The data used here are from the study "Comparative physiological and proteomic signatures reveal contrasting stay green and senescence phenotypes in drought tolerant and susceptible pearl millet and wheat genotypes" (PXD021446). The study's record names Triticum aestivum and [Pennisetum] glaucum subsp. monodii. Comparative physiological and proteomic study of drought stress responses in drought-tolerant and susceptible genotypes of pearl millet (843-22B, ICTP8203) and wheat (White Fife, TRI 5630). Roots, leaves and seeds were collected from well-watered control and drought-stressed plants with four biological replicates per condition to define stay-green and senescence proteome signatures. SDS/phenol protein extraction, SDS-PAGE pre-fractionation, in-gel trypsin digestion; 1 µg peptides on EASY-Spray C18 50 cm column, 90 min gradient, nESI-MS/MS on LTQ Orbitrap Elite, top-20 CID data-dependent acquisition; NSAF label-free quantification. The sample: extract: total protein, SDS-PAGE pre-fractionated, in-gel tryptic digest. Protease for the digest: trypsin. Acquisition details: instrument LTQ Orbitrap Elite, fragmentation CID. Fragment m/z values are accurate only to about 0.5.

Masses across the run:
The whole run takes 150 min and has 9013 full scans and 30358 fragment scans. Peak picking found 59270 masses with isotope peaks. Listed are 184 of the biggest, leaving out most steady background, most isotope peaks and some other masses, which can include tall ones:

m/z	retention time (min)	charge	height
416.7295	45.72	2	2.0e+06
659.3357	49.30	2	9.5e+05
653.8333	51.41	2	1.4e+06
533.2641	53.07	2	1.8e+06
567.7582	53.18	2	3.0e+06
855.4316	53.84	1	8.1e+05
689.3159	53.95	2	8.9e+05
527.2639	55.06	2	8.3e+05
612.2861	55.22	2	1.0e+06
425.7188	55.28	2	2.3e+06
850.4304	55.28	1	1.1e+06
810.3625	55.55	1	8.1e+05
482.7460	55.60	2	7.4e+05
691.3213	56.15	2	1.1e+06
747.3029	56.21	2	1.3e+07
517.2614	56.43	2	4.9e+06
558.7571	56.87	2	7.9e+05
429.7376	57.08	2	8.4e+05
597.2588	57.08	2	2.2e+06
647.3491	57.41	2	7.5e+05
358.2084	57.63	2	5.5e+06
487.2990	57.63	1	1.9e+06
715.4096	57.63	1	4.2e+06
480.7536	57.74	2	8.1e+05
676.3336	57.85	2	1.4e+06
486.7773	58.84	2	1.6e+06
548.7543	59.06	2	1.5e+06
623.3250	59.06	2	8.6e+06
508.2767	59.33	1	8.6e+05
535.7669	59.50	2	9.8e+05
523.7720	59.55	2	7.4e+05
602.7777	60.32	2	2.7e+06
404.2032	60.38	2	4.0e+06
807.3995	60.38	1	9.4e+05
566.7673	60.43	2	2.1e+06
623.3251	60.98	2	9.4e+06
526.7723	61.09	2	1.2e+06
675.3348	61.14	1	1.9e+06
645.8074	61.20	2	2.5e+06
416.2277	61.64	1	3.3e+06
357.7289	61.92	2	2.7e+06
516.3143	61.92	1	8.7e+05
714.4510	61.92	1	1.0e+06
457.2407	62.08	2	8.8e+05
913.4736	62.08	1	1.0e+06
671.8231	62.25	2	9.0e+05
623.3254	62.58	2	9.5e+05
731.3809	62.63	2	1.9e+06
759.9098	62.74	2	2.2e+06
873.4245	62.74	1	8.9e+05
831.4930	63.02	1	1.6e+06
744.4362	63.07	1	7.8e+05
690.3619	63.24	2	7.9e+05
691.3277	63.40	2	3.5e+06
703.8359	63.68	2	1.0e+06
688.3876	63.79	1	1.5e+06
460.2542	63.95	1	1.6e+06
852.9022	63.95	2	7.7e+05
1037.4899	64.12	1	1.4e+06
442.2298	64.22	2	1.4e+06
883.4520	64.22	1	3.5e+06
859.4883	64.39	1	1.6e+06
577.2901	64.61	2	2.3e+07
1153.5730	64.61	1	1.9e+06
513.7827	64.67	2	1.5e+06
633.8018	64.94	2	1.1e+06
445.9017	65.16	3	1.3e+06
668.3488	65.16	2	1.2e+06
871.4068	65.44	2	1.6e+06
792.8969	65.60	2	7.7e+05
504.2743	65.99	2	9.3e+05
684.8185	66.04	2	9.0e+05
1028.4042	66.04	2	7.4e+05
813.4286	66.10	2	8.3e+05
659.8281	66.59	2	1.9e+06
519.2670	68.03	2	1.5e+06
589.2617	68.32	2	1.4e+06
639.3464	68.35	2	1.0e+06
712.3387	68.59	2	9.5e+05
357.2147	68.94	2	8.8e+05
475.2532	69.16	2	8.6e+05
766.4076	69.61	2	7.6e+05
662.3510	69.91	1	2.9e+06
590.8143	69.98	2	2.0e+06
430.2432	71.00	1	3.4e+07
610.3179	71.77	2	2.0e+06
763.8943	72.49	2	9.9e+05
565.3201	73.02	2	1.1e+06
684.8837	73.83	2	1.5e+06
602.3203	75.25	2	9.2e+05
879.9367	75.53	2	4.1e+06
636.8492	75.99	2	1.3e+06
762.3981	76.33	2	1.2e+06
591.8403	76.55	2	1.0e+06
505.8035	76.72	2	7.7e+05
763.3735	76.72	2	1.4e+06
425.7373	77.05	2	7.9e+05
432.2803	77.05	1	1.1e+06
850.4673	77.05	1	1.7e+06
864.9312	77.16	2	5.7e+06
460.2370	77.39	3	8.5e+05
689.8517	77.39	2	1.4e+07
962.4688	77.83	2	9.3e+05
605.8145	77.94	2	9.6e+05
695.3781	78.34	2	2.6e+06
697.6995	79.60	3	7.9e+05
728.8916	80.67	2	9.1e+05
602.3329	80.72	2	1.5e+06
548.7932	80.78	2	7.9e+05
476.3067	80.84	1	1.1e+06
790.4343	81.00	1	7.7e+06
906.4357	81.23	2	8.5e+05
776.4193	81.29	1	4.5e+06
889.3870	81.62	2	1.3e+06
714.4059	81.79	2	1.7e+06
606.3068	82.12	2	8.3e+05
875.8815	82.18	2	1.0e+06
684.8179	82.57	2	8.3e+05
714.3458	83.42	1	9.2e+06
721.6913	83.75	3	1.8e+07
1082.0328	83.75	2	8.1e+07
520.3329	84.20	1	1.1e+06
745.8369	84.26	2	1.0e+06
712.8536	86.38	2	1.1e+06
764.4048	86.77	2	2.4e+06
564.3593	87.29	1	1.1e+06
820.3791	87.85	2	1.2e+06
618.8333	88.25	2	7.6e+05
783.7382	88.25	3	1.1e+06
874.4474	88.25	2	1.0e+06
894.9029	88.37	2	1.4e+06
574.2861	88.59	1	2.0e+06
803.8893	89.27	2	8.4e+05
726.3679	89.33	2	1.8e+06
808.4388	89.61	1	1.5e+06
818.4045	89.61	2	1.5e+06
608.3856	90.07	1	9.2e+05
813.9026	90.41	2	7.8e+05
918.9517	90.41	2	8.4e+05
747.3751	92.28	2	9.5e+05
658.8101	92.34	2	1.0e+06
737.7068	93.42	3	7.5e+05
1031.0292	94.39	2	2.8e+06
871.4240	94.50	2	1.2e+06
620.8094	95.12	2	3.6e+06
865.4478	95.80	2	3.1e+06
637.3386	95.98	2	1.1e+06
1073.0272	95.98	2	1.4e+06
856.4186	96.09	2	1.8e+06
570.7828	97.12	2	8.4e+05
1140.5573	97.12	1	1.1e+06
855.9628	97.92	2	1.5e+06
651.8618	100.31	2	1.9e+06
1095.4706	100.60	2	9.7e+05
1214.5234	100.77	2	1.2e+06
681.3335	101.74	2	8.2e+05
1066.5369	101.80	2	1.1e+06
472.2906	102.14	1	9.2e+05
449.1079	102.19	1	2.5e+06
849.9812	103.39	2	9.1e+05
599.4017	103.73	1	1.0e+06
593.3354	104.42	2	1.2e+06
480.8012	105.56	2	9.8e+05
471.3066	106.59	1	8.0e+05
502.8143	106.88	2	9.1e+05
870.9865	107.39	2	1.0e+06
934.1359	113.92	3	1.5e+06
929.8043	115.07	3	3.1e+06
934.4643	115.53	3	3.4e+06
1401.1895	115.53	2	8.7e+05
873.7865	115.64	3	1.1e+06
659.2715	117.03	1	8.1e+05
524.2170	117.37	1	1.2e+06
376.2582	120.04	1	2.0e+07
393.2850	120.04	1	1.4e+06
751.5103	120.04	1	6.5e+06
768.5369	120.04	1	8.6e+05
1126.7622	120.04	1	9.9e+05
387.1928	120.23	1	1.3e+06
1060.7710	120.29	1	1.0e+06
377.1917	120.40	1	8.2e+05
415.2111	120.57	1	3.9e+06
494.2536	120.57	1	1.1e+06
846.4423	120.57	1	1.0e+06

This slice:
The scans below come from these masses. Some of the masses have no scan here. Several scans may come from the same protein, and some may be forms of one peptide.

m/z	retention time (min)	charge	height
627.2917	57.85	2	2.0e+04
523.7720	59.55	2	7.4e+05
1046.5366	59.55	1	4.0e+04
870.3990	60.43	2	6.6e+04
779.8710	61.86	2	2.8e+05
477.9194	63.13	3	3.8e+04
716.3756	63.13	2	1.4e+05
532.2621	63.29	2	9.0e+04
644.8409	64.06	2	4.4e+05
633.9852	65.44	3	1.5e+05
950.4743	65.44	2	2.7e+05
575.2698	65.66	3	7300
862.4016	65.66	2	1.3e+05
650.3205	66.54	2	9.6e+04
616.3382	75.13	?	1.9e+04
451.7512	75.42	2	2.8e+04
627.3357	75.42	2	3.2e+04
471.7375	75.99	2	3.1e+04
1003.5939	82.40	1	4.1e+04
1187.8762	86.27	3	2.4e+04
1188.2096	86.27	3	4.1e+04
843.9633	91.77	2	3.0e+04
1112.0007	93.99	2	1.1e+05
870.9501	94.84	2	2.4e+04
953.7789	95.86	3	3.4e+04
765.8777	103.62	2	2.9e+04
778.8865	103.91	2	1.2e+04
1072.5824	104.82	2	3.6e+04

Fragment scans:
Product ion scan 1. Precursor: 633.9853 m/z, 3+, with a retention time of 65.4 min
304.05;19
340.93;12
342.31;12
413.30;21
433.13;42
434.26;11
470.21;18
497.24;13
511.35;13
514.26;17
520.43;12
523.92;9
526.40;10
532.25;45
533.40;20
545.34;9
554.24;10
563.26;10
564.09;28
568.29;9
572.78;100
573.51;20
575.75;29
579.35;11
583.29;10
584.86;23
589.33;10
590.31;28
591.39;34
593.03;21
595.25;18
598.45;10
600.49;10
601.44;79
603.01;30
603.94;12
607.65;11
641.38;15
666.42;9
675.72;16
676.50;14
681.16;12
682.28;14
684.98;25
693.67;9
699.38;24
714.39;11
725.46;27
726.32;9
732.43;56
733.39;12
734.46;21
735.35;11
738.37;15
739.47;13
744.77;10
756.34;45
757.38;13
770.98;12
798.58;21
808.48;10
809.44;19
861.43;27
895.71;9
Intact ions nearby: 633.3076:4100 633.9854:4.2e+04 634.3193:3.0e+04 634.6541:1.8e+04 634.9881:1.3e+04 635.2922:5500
Top candidate: VAK[Carbamyl]ATGGAGPGEELSVEER - 85%
From: WIN1 (TaWIN1, Q9FXQ9, Triticum aestivum)
Interpreted peaks:
y2	304.05
y3	433.13
y4	532.25
y6	732.43
y7	861.43
y10^2	572.78
y11^2	601.44
b3	342.31
b4	413.30
b8	699.38
b9	756.34
b12^2	520.43
b13^2	584.86
b14^2	641.38
b16^2	734.46
b5 or y4-18	514.26
b15^2 or y14-18^2	684.98
y3 iso1	434.26
y4 iso1	533.40
y6 iso1	733.39
b9 iso1	757.38

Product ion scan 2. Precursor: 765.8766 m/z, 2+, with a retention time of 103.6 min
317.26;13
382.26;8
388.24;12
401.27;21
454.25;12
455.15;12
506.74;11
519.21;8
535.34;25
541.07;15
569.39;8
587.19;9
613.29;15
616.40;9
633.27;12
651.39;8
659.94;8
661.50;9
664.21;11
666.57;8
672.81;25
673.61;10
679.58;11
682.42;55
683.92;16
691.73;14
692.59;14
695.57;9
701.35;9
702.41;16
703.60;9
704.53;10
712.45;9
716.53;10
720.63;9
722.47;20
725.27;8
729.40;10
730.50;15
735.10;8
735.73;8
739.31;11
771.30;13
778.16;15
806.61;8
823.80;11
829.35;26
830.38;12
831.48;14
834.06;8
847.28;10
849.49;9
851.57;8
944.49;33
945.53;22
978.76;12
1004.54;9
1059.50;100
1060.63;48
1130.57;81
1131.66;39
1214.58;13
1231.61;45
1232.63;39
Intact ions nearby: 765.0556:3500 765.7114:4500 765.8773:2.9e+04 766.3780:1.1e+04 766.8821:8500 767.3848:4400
Top candidate: ADITADDFFFAGLK - 99%
From: Germin-like protein (CFC21_094496, A0A9R1MWM2, Triticum aestivum)
Interpreted peaks:
y3	317.26
y4	388.24
y5	535.34
y6	682.42
y7	829.35
y8	944.49
y9	1059.50
y10	1130.57
y11	1231.61
y11^2	616.40
y12^2	672.81
y13^2	730.50
b4	401.27
b6	587.19
b7	702.41
b8	849.49
b11	1214.58
b5-18	454.25
b7 iso1	703.60
y7 iso1	830.38
y8 iso1	945.53
y9 iso1	1060.63
y10 iso1	1131.66
y11 iso1	1232.63

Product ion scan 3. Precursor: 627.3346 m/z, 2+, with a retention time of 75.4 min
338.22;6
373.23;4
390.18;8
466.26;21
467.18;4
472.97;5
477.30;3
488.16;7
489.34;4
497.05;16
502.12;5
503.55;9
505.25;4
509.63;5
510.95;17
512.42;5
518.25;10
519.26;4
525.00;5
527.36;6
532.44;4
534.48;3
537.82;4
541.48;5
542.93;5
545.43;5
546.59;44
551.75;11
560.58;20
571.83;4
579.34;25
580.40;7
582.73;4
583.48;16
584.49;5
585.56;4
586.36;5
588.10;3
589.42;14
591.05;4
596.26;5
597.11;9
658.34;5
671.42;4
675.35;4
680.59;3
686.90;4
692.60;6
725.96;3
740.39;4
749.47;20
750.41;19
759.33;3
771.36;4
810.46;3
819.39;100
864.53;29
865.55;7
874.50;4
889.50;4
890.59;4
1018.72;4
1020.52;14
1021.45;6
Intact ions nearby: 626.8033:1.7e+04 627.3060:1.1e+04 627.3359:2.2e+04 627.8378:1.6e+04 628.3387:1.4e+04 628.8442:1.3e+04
Top candidate: FAK[Carbamyl]DGLIQYR - 70%; or [Carbamyl]-FAKDGLIQYR - 20%
The fragments leave the site open.
From: Eukaryotic translation initiation factor 3 subunit A (LOC123076810, I0JTW5, Triticum aestivum)
Interpreted peaks for the first candidate:
y2	338.22
y3	466.26
y4	579.34
y6	749.47
y7	864.53
y8^2	518.25
b3	390.18
b4	505.25
b6	675.35
b3-17	373.23
b4-17	488.16
b6-17	658.34
b7-17	771.36
a4	477.30
y3 iso1	467.18
y4 iso1	580.40
y7 iso1	865.55

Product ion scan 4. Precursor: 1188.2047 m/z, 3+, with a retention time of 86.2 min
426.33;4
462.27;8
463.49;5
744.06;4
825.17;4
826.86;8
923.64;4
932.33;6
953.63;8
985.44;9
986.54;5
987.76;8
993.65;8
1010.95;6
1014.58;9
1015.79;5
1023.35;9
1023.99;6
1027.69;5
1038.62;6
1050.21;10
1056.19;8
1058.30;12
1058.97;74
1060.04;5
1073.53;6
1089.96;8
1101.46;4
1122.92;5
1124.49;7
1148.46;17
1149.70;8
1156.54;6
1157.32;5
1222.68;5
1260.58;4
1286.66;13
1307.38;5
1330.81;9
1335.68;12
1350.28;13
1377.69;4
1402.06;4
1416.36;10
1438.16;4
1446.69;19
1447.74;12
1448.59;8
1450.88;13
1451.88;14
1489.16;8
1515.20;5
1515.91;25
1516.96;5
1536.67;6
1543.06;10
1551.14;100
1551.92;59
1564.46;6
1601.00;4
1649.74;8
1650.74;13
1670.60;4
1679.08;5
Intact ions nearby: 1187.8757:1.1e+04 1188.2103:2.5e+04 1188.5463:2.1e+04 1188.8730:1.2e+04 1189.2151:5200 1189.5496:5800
Top candidate: LSGDDVGELHYHYYPVQ[Deamidated]AAPVEQEMAEAPSAST - 65%
From: Proteasome subunit beta (LOC543170, A0A9R1M2B7, Triticum aestivum), if the peptide is right
Interpreted peaks:
y5	462.27
y14	1446.69
b13^2	744.06
b14	1649.74
b16^2	923.64
b17^2	987.76
b19^2	1058.97
b24^2	1350.28
b27^2	1515.91
b28^2	1551.14
b31^2	1679.08
b18-18^2	1014.58
b19-18^2	1050.21
b10 or b18^2	1023.35
y14 iso1	1447.74

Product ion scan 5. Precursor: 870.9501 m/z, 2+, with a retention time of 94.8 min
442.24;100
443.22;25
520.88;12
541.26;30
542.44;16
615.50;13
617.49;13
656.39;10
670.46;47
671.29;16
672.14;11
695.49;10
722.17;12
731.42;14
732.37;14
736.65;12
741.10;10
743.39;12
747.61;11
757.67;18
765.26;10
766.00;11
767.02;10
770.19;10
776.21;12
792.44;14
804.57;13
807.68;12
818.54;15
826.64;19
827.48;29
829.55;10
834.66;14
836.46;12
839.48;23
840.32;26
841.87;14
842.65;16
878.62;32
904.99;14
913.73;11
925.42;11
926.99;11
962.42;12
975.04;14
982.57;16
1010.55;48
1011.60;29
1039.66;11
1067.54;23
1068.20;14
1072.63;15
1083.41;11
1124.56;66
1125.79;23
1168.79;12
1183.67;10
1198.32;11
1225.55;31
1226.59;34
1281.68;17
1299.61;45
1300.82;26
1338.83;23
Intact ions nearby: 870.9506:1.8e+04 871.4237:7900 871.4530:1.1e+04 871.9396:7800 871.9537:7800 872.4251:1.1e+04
Top candidate: DSTVLTGGPGWEVPLGR - 99%
From: Peroxidase (CAMPLR22A2D_LOCUS3007, A0A9R1EUI3, Triticum aestivum)
Interpreted peaks:
y4	442.24
y5	541.26
y6	670.46
y9	1010.55
y10	1067.54
y11	1124.56
y12	1225.55
y13	1338.83
b8	731.42
b13	1299.61
b7-18	656.39
b13-18	1281.68
y4 iso1	443.22
y6 iso1	671.29
y9 iso1	1011.60

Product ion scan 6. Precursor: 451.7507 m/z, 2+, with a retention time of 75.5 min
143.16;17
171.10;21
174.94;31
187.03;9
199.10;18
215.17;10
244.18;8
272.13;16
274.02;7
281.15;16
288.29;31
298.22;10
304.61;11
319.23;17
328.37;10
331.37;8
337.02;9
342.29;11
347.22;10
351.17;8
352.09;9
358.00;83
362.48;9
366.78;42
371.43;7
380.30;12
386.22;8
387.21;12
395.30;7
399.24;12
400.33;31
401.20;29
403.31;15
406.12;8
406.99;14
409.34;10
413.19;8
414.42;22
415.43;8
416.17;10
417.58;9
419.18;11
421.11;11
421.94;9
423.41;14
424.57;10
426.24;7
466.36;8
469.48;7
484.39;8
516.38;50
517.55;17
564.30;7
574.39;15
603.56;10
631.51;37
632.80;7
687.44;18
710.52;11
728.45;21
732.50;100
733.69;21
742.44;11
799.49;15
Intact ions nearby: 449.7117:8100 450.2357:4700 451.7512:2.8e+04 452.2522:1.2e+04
Top candidate: GLTDDLIR - 99%
From: Cystathionine beta-lyase, chloroplastic (LOC123160296, A0A3B6SDY9, Triticum aestivum)
Interpreted peaks:
y1	174.94
y2	288.29
y4	516.38
y5	631.51
y6	732.50
y6^2	366.78
y7^2	423.41
b2	171.10
b3	272.13
b4	387.21
b7	728.45
b5-18	484.39
b7-18	710.52
a2	143.16
a3	244.18
y4 iso1	517.55
y6 iso1	733.69

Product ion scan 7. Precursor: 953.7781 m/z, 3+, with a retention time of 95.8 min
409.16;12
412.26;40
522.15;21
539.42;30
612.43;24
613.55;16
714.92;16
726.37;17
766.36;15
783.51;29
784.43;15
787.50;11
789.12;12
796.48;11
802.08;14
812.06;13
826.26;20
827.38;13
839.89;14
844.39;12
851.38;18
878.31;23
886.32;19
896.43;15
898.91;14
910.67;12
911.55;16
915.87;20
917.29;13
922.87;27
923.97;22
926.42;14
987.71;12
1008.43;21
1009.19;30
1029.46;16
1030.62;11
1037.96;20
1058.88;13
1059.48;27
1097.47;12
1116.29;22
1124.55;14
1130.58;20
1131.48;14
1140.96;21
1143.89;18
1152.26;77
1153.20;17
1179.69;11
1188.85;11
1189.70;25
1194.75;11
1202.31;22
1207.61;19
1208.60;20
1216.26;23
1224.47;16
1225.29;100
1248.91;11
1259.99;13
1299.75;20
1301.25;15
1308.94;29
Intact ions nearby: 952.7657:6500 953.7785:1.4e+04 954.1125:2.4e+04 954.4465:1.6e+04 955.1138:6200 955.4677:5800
Top candidate: DNLTLWTSDTNEDDVDEIK[Carbamyl]EAPAPK - 40%
From: WIN1 (TaWIN1, Q9FXQ9, Triticum aestivum), if the peptide is right
Interpreted peaks:
y4	412.26
y6	612.43
y7	783.51
y8	896.43
y20^2	1152.26
y21^2	1208.60
b7	844.39
b19^2	1124.55
b23^2	1308.94
b5-18	539.42
b10-17	1130.58
b14-18^2	802.08
b6-17 or y13-18^2	726.37
y7 iso1	784.43
b10-17 iso1	1131.48

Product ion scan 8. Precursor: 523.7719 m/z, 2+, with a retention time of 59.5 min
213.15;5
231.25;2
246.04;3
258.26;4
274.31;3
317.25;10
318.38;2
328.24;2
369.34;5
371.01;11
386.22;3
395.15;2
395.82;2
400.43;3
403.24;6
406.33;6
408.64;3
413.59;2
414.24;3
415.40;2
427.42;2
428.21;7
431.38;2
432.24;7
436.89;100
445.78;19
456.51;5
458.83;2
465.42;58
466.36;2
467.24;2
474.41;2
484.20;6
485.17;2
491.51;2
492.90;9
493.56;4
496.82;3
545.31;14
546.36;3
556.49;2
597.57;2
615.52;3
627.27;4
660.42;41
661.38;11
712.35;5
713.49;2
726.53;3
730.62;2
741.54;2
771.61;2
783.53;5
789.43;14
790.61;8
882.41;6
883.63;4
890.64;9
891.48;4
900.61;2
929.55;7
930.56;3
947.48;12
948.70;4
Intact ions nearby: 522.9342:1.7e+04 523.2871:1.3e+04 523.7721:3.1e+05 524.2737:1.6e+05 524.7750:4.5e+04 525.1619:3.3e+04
Top candidate: VGTEDIDAVK - 99%
From: Germin-like protein (CFC21_094496, A0A9R1MWM2, Triticum aestivum)
Interpreted peaks:
y3	317.25
y4	432.24
y5	545.31
y6	660.42
y7	789.43
y8	890.64
y8^2	445.78
y9	947.48
b3	258.26
y4-18	414.24
y8-18^2	436.89
y9-18	929.55
y9-18^2	465.42
b4-18	369.34
b5-18	484.20
b7-18	712.35
b9-18	882.41
b5-18 iso1	485.17
y5 iso1	546.36
y6 iso1	661.38
b7-18 iso1	713.49
y7 iso1	790.61
y8 iso1	891.48

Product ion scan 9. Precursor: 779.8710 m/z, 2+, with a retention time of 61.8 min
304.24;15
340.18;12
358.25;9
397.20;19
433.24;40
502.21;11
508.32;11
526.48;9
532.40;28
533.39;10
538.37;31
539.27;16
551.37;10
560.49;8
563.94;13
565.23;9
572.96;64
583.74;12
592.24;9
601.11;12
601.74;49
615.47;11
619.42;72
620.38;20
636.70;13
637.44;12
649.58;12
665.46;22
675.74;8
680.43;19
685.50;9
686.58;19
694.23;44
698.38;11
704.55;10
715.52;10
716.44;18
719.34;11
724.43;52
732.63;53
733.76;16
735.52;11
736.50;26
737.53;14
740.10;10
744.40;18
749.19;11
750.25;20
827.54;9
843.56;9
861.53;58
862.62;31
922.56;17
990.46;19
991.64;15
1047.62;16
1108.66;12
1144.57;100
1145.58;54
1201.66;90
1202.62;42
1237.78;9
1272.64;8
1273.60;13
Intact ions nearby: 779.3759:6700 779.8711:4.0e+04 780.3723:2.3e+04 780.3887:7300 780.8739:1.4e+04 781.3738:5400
Compared with scan 1, the neutral mass is about 341.21 Da lighter. Recurring here: that scan's y2, y3, y4, y6, y7, y10^2 and y11^2. Moved by the same mass: scan 1's b8 to 358.25 (b5 here).
Top candidate: ATGGAGPGEELSVEER - 99%
From: WIN1 (TaWIN1, Q9FXQ9, Triticum aestivum)
Interpreted peaks:
y2	304.24
y3	433.24
y4	532.40
y5	619.42
y6	732.63
y7	861.53
y8	990.46
y9	1047.62
y10	1144.57
y10^2	572.96
y11	1201.66
y11^2	601.74
y12	1272.64
y13^2	665.46
y14^2	694.23
y15^2	744.40
b5	358.25
b9	698.38
b10	827.54
b5-18	340.18
b6-18	397.20
b8-18	551.37
b9-18	680.43
b11-18	922.56
b13-18	1108.66
y4 iso1	533.39
y5 iso1	620.38
y6 iso1	733.76
y7 iso1	862.62
y10 iso1	1145.58
y11 iso1	1202.62

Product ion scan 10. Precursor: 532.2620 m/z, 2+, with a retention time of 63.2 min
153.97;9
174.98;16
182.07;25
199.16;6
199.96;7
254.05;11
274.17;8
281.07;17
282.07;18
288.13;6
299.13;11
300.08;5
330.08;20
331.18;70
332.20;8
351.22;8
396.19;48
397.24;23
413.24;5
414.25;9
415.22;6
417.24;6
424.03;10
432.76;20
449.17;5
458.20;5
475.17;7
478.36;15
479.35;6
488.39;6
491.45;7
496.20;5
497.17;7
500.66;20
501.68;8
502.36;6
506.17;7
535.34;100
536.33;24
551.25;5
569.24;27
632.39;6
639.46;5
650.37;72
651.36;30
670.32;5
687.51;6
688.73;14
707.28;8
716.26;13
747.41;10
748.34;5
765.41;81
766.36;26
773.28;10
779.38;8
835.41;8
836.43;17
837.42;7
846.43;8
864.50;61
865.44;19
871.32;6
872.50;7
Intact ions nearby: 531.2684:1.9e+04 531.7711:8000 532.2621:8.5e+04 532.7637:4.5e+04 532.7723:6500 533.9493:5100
Top candidate: QAVDDGFGVR - 99%
From: K Homology domain-containing protein (CFC21_054105, A0A9R1K8P3, Triticum aestivum)
Interpreted peaks:
y2	274.17
y3	331.18
y4	478.36
y5	535.34
y6	650.37
y7	765.41
y8	864.50
y8^2	432.76
b3	299.13
b4	414.25
y6-18	632.39
y7-18	747.41
y8-18	846.43
b2-18	182.07
b4-18	396.19
b6-17	569.24
b7-17	716.26
b8-17	773.28
b9-17	872.50
y4 iso1	479.35
y5 iso1	536.33
y6 iso1	651.36
y7 iso1	766.36
y8 iso1	865.44

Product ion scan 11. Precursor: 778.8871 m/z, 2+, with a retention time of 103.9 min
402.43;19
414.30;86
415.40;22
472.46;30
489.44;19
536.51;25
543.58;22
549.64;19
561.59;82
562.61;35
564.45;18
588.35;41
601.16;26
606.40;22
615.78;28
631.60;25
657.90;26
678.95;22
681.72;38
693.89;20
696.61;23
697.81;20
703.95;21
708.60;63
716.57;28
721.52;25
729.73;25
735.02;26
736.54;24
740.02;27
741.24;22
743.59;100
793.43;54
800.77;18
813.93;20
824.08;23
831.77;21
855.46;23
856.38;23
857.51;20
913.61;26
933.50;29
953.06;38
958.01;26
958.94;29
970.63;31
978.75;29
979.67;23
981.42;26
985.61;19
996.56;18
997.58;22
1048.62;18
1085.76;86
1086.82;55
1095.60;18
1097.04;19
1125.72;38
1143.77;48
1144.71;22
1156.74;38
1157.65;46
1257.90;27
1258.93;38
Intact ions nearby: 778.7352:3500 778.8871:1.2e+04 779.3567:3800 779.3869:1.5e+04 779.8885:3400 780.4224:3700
Top candidate: ADITADDFFFPGLK - 98%
From: a variant or close relative of Germin-like protein (CFC21_094496, A0A9R1MWM2, Triticum aestivum)
Interpreted peaks:
y4	414.30
y5	561.59
y6	708.60
y8	970.63
y9	1085.76
y10	1156.74
y11	1257.90
y13^2	743.59
b5	472.46
b9	996.56
b10	1143.77
b10-18	1125.72
y5-18 or y9^2	543.58
y4 iso1	415.40
y5 iso1	562.61
y9 iso1	1086.82
b10 iso1	1144.71

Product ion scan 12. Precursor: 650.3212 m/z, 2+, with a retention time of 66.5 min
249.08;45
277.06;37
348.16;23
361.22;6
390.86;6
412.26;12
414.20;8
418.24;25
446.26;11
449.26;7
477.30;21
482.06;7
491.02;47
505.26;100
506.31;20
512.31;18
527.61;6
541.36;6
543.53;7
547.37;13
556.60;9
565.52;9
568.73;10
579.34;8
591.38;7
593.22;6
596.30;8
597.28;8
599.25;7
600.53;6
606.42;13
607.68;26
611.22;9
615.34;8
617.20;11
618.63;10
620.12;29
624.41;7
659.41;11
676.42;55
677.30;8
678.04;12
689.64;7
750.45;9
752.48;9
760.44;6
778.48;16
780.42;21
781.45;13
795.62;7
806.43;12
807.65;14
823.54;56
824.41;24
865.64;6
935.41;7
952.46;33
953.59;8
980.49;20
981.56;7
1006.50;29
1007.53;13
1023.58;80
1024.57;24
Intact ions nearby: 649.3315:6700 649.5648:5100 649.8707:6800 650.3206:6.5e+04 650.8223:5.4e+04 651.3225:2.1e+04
Top candidate: YLAEFK[Carbamyl]SGGER - 90%
From: WIN1 (TaWIN1, Q9FXQ9, Triticum aestivum)
Interpreted peaks:
y3	361.22
y4	418.24
y5	505.26
y6	676.42
y7	823.54
y7^2	412.26
y8	952.46
y9	1023.58
y9^2	512.31
y10^2	568.73
b2	277.06
b3	348.16
b4	477.30
b5	624.41
b6	795.62
y6-17	659.41
y7-17	806.43
y8-17	935.41
y9-17	1006.50
b5-18	606.42
b6-17	778.48
a2	249.08
a4	449.26
y5 iso1	506.31
y6 iso1	677.30
y7 iso1	824.41
y8 iso1	953.59
y9-17 iso1	1007.53
y9 iso1	1024.57

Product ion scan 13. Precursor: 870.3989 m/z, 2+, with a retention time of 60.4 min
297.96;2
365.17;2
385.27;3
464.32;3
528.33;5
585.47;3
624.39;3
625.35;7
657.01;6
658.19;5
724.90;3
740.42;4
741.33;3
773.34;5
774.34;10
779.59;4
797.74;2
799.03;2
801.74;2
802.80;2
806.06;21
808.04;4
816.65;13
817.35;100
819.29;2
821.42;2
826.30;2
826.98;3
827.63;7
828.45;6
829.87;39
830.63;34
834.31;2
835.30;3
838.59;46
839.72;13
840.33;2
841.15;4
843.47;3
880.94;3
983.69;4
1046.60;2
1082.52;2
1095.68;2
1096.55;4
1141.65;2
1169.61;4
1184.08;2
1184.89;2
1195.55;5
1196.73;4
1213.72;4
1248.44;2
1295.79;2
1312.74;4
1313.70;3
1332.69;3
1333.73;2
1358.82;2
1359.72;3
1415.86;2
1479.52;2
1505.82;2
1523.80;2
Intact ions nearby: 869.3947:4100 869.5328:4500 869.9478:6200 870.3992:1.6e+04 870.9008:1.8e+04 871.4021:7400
Top candidate: none found

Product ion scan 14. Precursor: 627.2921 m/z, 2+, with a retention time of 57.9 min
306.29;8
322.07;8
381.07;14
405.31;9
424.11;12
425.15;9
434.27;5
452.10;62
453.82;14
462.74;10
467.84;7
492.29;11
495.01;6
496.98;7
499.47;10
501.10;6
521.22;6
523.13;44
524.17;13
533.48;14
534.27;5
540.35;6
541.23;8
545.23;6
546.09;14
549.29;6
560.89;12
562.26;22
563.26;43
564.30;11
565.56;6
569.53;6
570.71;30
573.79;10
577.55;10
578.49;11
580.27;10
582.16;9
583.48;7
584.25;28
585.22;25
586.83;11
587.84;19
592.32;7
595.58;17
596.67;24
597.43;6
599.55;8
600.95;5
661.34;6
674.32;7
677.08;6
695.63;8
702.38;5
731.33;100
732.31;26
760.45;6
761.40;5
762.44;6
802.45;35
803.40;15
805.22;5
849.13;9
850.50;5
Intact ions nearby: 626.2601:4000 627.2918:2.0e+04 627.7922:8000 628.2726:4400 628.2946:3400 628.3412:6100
Top candidate: [Gln->pyro-Glu]-QPDGAAPAASTER - 99%
From: Eukaryotic translation initiation factor 3 subunit A (LOC123076810, I0JTW5, Triticum aestivum)
Interpreted peaks:
y3	405.31
y4	492.29
y5	563.26
y7	731.33
y8	802.45
b4	381.07
b5	452.10
b6	523.13
b9	762.44
y5-18	545.23
b5-18	434.27
b8-17	674.32
a5	424.11
b6 iso1	524.17
y5 iso1	564.30
y7 iso1	732.31
y8 iso1	803.40

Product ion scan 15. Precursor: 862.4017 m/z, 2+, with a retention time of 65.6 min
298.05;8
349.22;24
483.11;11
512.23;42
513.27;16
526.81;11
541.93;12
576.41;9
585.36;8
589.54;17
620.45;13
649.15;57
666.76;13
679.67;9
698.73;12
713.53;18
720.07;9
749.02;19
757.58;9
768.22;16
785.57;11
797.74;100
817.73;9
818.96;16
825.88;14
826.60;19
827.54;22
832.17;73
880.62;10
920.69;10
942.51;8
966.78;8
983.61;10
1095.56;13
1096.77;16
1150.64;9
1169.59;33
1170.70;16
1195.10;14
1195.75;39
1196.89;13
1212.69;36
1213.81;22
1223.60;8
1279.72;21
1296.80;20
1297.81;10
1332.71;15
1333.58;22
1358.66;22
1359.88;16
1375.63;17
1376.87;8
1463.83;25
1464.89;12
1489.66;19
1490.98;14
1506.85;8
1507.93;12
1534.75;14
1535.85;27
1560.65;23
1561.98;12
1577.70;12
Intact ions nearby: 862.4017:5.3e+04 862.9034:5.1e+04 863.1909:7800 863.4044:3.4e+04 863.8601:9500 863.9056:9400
Top candidate: [Carbamyl]-SPAEPTRDESVYMAK - 85%
From: WIN1 (TaWIN1, Q9FXQ9, Triticum aestivum)
Interpreted peaks:
y3	349.22
y4	512.23
y7	827.54
y8	942.51
y11	1296.80
y11^2	649.15
y12^2	713.53
y13^2	749.02
y14^2	797.74
b11	1212.69
b12	1375.63
b13	1506.85
b14	1577.70
y11-17	1279.72
b10-18	1095.56
b12-17	1358.66
b13-17	1489.66
b14-17	1560.65
y4 iso1	513.27
b11 iso1	1213.81
y11 iso1	1297.81

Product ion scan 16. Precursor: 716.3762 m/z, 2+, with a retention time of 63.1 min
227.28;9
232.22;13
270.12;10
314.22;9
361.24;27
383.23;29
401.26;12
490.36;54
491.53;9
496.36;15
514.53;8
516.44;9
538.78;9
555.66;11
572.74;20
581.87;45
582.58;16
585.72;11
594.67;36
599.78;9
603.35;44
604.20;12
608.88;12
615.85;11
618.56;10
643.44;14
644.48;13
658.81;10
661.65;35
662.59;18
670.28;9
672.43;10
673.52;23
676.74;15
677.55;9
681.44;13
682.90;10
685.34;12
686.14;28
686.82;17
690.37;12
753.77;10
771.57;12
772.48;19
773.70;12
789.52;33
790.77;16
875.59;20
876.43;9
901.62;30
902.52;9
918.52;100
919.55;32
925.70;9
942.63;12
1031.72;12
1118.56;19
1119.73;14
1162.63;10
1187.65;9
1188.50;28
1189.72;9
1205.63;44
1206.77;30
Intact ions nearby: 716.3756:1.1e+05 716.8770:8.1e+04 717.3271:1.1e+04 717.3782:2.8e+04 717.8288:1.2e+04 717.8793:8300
Top candidate: IISSIEQK[Carbamyl]EEGR - 90%
From: WIN1 (TaWIN1, Q9FXQ9, Triticum aestivum)
Interpreted peaks:
y2	232.22
y3	361.24
y4	490.36
y5	661.65
y6	789.52
y7	918.52
y8	1031.72
y8^2	516.44
y9	1118.56
y10	1205.63
y10^2	603.35
b2	227.28
b3	314.22
b4	401.26
b5	514.53
b6	643.44
b7	771.57
b8	942.63
y6-17	772.48
y10-18	1187.65
b4-18	383.23
b5-18	496.36
y4 iso1	491.53
y5 iso1	662.59
y7 iso1	919.55
y9 iso1	1119.73
y10 iso1	1206.77

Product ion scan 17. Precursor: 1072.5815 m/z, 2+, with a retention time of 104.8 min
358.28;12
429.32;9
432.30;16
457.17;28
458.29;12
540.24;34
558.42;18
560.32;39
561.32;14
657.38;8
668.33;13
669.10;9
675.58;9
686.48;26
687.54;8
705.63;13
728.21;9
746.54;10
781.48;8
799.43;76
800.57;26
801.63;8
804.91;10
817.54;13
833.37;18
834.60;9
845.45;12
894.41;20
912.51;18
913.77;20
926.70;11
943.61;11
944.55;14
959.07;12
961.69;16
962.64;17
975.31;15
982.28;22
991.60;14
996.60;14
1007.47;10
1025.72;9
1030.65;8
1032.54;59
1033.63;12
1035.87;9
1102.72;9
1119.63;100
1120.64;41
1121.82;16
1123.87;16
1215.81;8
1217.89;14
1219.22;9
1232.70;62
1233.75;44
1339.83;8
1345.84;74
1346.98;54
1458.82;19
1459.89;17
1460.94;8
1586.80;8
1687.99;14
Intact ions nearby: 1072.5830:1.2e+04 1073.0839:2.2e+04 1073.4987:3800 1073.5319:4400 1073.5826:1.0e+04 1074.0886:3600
Top candidate: [Acetyl]-SLDVTQILLSAQSADGSIRK - 99%
From: Importin N-terminal domain-containing protein (A0A3B6MM85, Triticum aestivum)
Interpreted peaks:
y5	560.32
y7	746.54
y8	833.37
y10	1032.54
y11	1119.63
y12	1232.70
y13	1345.84
y14	1458.82
y15	1586.80
y16	1687.99
b3	358.28
b4	457.17
b5	558.42
b6	686.48
b7	799.43
b8	912.51
b9	1025.72
y6-18	657.38
y9-17	944.55
b5-18	540.24
b6-18	668.33
b7-18	781.48
b8-18	894.41
a4	429.32
b4 iso1	458.29
y5 iso1	561.32
b6 iso1	687.54
b7 iso1	800.57
y10 iso1	1033.63
y11 iso1	1120.64
y12 iso1	1233.75
y13 iso1	1346.98
y14 iso1	1459.89

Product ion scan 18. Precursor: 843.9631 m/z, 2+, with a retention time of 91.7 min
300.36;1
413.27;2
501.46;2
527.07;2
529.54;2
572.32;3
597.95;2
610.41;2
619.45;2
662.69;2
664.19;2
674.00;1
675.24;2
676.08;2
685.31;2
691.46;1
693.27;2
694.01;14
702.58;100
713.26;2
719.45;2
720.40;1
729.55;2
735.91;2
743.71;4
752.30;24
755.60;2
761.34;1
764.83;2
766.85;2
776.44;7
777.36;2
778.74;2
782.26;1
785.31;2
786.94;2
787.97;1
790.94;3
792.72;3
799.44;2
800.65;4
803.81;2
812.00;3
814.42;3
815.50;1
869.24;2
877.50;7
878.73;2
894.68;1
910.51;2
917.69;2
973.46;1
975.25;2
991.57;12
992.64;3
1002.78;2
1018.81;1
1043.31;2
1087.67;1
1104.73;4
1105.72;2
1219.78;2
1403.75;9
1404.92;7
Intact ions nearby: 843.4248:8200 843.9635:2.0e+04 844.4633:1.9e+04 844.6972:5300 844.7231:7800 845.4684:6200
Top candidate: LAVPSDINTGFANVLR - 99%
From: Peroxidase (CFC21_104123, A0A9R1N724, Triticum aestivum)
Interpreted peaks:
y5	572.32
y6	719.45
y7	776.44
y8	877.50
y9	991.57
y10	1104.73
y11	1219.78
y13	1403.75
y13^2	702.58
y14^2	752.30
y7 iso1	777.36
y9 iso1	992.64
y10 iso1	1105.72
y13 iso1	1404.92

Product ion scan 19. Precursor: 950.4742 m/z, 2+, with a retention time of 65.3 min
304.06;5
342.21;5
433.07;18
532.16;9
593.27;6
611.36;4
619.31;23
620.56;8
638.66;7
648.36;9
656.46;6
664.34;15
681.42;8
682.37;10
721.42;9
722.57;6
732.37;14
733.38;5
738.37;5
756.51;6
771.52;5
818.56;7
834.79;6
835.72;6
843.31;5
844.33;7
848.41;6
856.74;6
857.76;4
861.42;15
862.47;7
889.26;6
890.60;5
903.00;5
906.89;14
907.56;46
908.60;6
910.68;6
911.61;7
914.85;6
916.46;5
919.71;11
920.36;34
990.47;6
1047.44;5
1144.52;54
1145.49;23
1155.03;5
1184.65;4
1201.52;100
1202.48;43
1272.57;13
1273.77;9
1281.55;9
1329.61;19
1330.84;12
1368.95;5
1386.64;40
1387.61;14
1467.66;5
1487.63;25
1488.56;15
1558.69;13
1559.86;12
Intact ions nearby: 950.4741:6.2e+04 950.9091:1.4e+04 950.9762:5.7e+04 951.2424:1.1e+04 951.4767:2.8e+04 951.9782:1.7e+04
Same neutral mass as scan 1, in a different charge state and at about the same time. Shared peaks include scan 1's b3, b9, y2, y3, y4, y6 and y7.
Top candidate: VAK[Carbamyl]ATGGAGPGEELSVEER - 85%; or [Carbamyl]-VAKATGGAGPGEELSVEER - 5%
The fragments leave the site open.
From: WIN1 (TaWIN1, Q9FXQ9, Triticum aestivum)
Interpreted peaks for the first candidate:
y2	304.06
y3	433.07
y4	532.16
y5	619.31
y6	732.37
y7	861.42
y8	990.47
y9	1047.44
y10	1144.52
y11	1201.52
y12	1272.57
y13	1329.61
y14	1386.64
y15	1487.63
y16	1558.69
b3	342.21
b9	756.51
b14	1281.55
b16	1467.66
y7-18	843.31
y7-17	844.33
y11-17	1184.65
b7-17	611.36
b8-18	681.42
b8-17	682.37
b9-18	738.37
y6 iso1	733.38
y7 iso1	862.47
y10 iso1	1145.49
y11 iso1	1202.48
y14 iso1	1387.61
y15 iso1	1488.56
y16 iso1	1559.86

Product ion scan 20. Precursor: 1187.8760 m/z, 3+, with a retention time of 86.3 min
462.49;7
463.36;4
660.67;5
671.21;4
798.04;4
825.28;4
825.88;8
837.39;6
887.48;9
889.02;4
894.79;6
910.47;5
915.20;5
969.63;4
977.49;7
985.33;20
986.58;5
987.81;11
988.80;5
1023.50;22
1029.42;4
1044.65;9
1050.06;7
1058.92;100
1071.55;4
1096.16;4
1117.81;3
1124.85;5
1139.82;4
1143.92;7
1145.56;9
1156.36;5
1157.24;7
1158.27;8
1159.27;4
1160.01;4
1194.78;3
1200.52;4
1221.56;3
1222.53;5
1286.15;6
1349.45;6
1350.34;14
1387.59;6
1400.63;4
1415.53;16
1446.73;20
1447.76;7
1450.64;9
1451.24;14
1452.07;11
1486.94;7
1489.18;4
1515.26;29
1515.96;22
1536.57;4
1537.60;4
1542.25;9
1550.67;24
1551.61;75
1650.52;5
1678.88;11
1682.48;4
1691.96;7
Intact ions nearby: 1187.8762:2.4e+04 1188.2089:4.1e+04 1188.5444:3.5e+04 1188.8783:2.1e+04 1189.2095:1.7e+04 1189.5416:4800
Top candidate: LSGDDVGELHYHYYPVQAAPVEQEMAEAPSAST - 90%
From: Proteasome subunit beta (LOC543170, A0A9R1M2B7, Triticum aestivum)
Interpreted peaks:
y5	462.49
y14	1446.73
b13	1486.94
b17^2	987.81
b19^2	1058.92
b25^2	1415.53
b27^2	1515.26
b28^2	1550.67
b26^2 or y26-18^2	1450.64
y14 iso1	1447.76

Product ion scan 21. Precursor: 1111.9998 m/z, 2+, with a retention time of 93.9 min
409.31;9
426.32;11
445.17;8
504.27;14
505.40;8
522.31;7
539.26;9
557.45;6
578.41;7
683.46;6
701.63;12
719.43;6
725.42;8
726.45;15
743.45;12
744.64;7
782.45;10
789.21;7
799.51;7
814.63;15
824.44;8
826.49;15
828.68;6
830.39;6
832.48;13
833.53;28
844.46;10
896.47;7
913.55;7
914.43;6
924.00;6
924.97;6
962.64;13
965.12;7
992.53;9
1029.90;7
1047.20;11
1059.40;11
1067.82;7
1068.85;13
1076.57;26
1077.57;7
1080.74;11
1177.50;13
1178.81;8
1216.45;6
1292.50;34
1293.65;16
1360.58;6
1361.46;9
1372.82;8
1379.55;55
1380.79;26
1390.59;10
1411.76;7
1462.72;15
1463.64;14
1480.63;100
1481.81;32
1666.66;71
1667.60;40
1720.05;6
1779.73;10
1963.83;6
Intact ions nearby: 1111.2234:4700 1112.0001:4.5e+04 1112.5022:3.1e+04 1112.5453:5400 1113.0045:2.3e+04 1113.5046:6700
Top candidate: DNLTLWTSDTNEDDVDEIK - 99%
From: WIN1 (TaWIN1, Q9FXQ9, Triticum aestivum)
Interpreted peaks:
y4	504.27
y7	833.53
y8	962.64
y9	1076.57
y10	1177.50
y11	1292.50
y12	1379.55
y13	1480.63
y14	1666.66
y15	1779.73
b5	557.45
b6	743.45
b7	844.46
b12	1390.59
b17	1963.83
y9-17	1059.40
y12-18	1361.46
y13-18	1462.72
b4-18	426.32
b5-18	539.26
b6-18	725.42
b6-17	726.45
b7-18	826.49
b8-18	913.55
b6 iso1	744.64
y9 iso1	1077.57
y11 iso1	1293.65
y13-18 iso1	1463.64
y13 iso1	1481.81
y14 iso1	1667.60

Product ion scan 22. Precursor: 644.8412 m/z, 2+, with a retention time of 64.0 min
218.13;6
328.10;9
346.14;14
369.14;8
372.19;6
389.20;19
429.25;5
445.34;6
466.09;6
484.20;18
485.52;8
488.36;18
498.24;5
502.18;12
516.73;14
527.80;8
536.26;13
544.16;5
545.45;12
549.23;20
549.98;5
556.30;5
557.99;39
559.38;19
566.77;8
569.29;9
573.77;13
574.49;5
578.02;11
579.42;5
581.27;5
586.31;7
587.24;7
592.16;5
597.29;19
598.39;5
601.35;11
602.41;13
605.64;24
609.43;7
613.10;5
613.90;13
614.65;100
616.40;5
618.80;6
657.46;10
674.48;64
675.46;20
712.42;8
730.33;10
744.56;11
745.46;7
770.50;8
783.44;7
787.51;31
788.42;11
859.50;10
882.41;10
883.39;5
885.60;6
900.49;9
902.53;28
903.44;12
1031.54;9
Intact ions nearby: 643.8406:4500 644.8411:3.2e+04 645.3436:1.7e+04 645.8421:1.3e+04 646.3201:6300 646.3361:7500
Compared with scan 8, this peptide measures about 242.14 Da heavier. Shifted by that mass: scan 8's y3 to 559.38 (y5 here), y4 to 674.48 (y6 here), y5 to 787.51 (y7 here), y6 to 902.53 (y8 here), y7 to 1031.54 (y9 here).
Top candidate: VGTEDIDAVK[Carbamyl]AK - 90%
From: Germin-like protein (CFC21_094496, A0A9R1MWM2, Triticum aestivum)
Interpreted peaks:
y2	218.13
y3	389.20
y4	488.36
y5	559.38
y6	674.48
y7	787.51
y8	902.53
y9	1031.54
y10^2	566.77
b5	502.18
b7	730.33
b9	900.49
b10^2	536.26
y3-17	372.19
y7-17	770.50
y8-17	885.60
y10-18^2	557.99
b4-18	369.14
b5-18	484.20
b6-18	597.29
b7-18	712.42
b8-18	783.44
b9-18	882.41
b6-18 iso1	598.39
y6 iso1	675.46
y7 iso1	788.42
b9-18 iso1	883.39
y8 iso1	903.44

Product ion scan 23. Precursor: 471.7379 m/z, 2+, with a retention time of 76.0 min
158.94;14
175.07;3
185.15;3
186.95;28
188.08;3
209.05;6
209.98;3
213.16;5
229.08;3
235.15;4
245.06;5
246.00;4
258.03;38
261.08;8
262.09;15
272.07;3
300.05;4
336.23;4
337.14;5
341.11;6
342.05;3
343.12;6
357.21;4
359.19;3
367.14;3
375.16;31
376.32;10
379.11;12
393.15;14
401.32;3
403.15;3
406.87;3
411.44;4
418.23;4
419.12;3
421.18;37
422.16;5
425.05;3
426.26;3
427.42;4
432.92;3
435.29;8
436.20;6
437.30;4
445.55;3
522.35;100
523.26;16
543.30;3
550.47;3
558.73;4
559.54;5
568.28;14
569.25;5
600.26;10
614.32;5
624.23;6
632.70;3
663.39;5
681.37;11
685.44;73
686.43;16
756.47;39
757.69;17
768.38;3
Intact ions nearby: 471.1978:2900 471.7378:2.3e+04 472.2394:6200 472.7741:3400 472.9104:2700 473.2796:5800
Top candidate: DAAYFLSR - 99%
From: Peroxidase (CFC21_104123, A0A9R1N724, Triticum aestivum)
Interpreted peaks:
y1	175.07
y2	262.09
y3	375.16
y4	522.35
y5	685.44
y6	756.47
y6^2	379.11
b2	186.95
b3	258.03
b4	421.18
b5	568.28
b6	681.37
b7	768.38
y3-18	357.21
b4-18	403.15
b6-18	663.39
a2	158.94
a4	393.15
y3 iso1	376.32
b4 iso1	422.16
y4 iso1	523.26
b5 iso1	569.25
y5 iso1	686.43

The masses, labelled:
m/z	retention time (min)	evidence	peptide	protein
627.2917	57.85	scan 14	[Gln->pyro-Glu]-QPDGAAPAASTER	Eukaryotic translation initiation factor 3 subunit A (I0JTW5)
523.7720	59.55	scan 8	VGTEDIDAVK	Germin-like protein (A0A9R1MWM2)
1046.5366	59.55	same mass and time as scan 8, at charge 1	VGTEDIDAVK	Germin-like protein (A0A9R1MWM2)
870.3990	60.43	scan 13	unknown	-
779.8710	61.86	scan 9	ATGGAGPGEELSVEER	TaWIN1
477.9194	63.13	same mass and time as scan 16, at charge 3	IISSIEQK[Carbamyl]EEGR	TaWIN1
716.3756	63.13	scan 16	IISSIEQK[Carbamyl]EEGR	TaWIN1
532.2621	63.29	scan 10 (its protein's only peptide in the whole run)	QAVDDGFGVR	K Homology domain-containing protein (A0A9R1K8P3) (rests on one peptide)
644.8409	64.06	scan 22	VGTEDIDAVK[Carbamyl]AK	Germin-like protein (A0A9R1MWM2)
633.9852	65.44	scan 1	VAK[Carbamyl]ATGGAGPGEELSVEER	TaWIN1
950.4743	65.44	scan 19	VAK[Carbamyl]ATGGAGPGEELSVEER (site uncertain)	TaWIN1
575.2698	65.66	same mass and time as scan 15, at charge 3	[Carbamyl]-SPAEPTRDESVYMAK	TaWIN1
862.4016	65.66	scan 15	[Carbamyl]-SPAEPTRDESVYMAK	TaWIN1
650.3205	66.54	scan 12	YLAEFK[Carbamyl]SGGER	TaWIN1
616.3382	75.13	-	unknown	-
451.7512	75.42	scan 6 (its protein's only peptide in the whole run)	GLTDDLIR	Cystathionine beta-lyase, chloroplastic (A0A3B6SDY9) (rests on one peptide)
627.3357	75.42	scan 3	FAK[Carbamyl]DGLIQYR (site uncertain)	Eukaryotic translation initiation factor 3 subunit A (I0JTW5)
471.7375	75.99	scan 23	DAAYFLSR	Peroxidase (A0A9R1N724)
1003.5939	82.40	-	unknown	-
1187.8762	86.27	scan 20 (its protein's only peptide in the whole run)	LSGDDVGELHYHYYPVQAAPVEQEMAEAPSAST	Proteasome subunit beta (A0A9R1M2B7) (rests on one peptide)
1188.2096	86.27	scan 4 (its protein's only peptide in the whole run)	LSGDDVGELHYHYYPVQ[Deamidated]AAPVEQEMAEAPSAST (uncertain)	Proteasome subunit beta (A0A9R1M2B7), if the peptide is right (rests on one peptide)
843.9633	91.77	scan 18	LAVPSDINTGFANVLR	Peroxidase (A0A9R1N724)
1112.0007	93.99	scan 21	DNLTLWTSDTNEDDVDEIK	TaWIN1
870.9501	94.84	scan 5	DSTVLTGGPGWEVPLGR	Peroxidase (A0A9R1EUI3)
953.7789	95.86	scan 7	DNLTLWTSDTNEDDVDEIK[Carbamyl]EAPAPK (only a guess)	TaWIN1, if the peptide is right
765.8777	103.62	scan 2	ADITADDFFFAGLK	Germin-like protein (A0A9R1MWM2)
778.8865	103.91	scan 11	ADITADDFFFPGLK	a variant or close relative of Germin-like protein (A0A9R1MWM2)
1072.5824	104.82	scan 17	[Acetyl]-SLDVTQILLSAQSADGSIRK	Importin N-terminal domain-containing protein (A0A3B6MM85)

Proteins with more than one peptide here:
- Scans 1, 9, 12, 15, 16, 19 and 21: 6 peptides of WIN1 (TaWIN1, Q9FXQ9, Triticum aestivum). These scans cover residues 2-16, 34-52, 72-83, 141-151 and 236-254 of its 266 residues. Scan 7 may belong here too.
- Scans 2, 8, 11 and 22: 4 peptides of Germin-like protein (CFC21_094496, A0A9R1MWM2, Triticum aestivum) or of its close relatives.
- Scans 3 and 14: 2 peptides of Eukaryotic translation initiation factor 3 subunit A (LOC123076810, I0JTW5, Triticum aestivum). These scans cover residues 65-74 and 978-990 of its 1012 residues.
- Scans 18 and 23: 2 peptides of Peroxidase (CFC21_104123, A0A9R1N724, Triticum aestivum). These scans cover residues 132-139 and 211-226 of its 325 residues.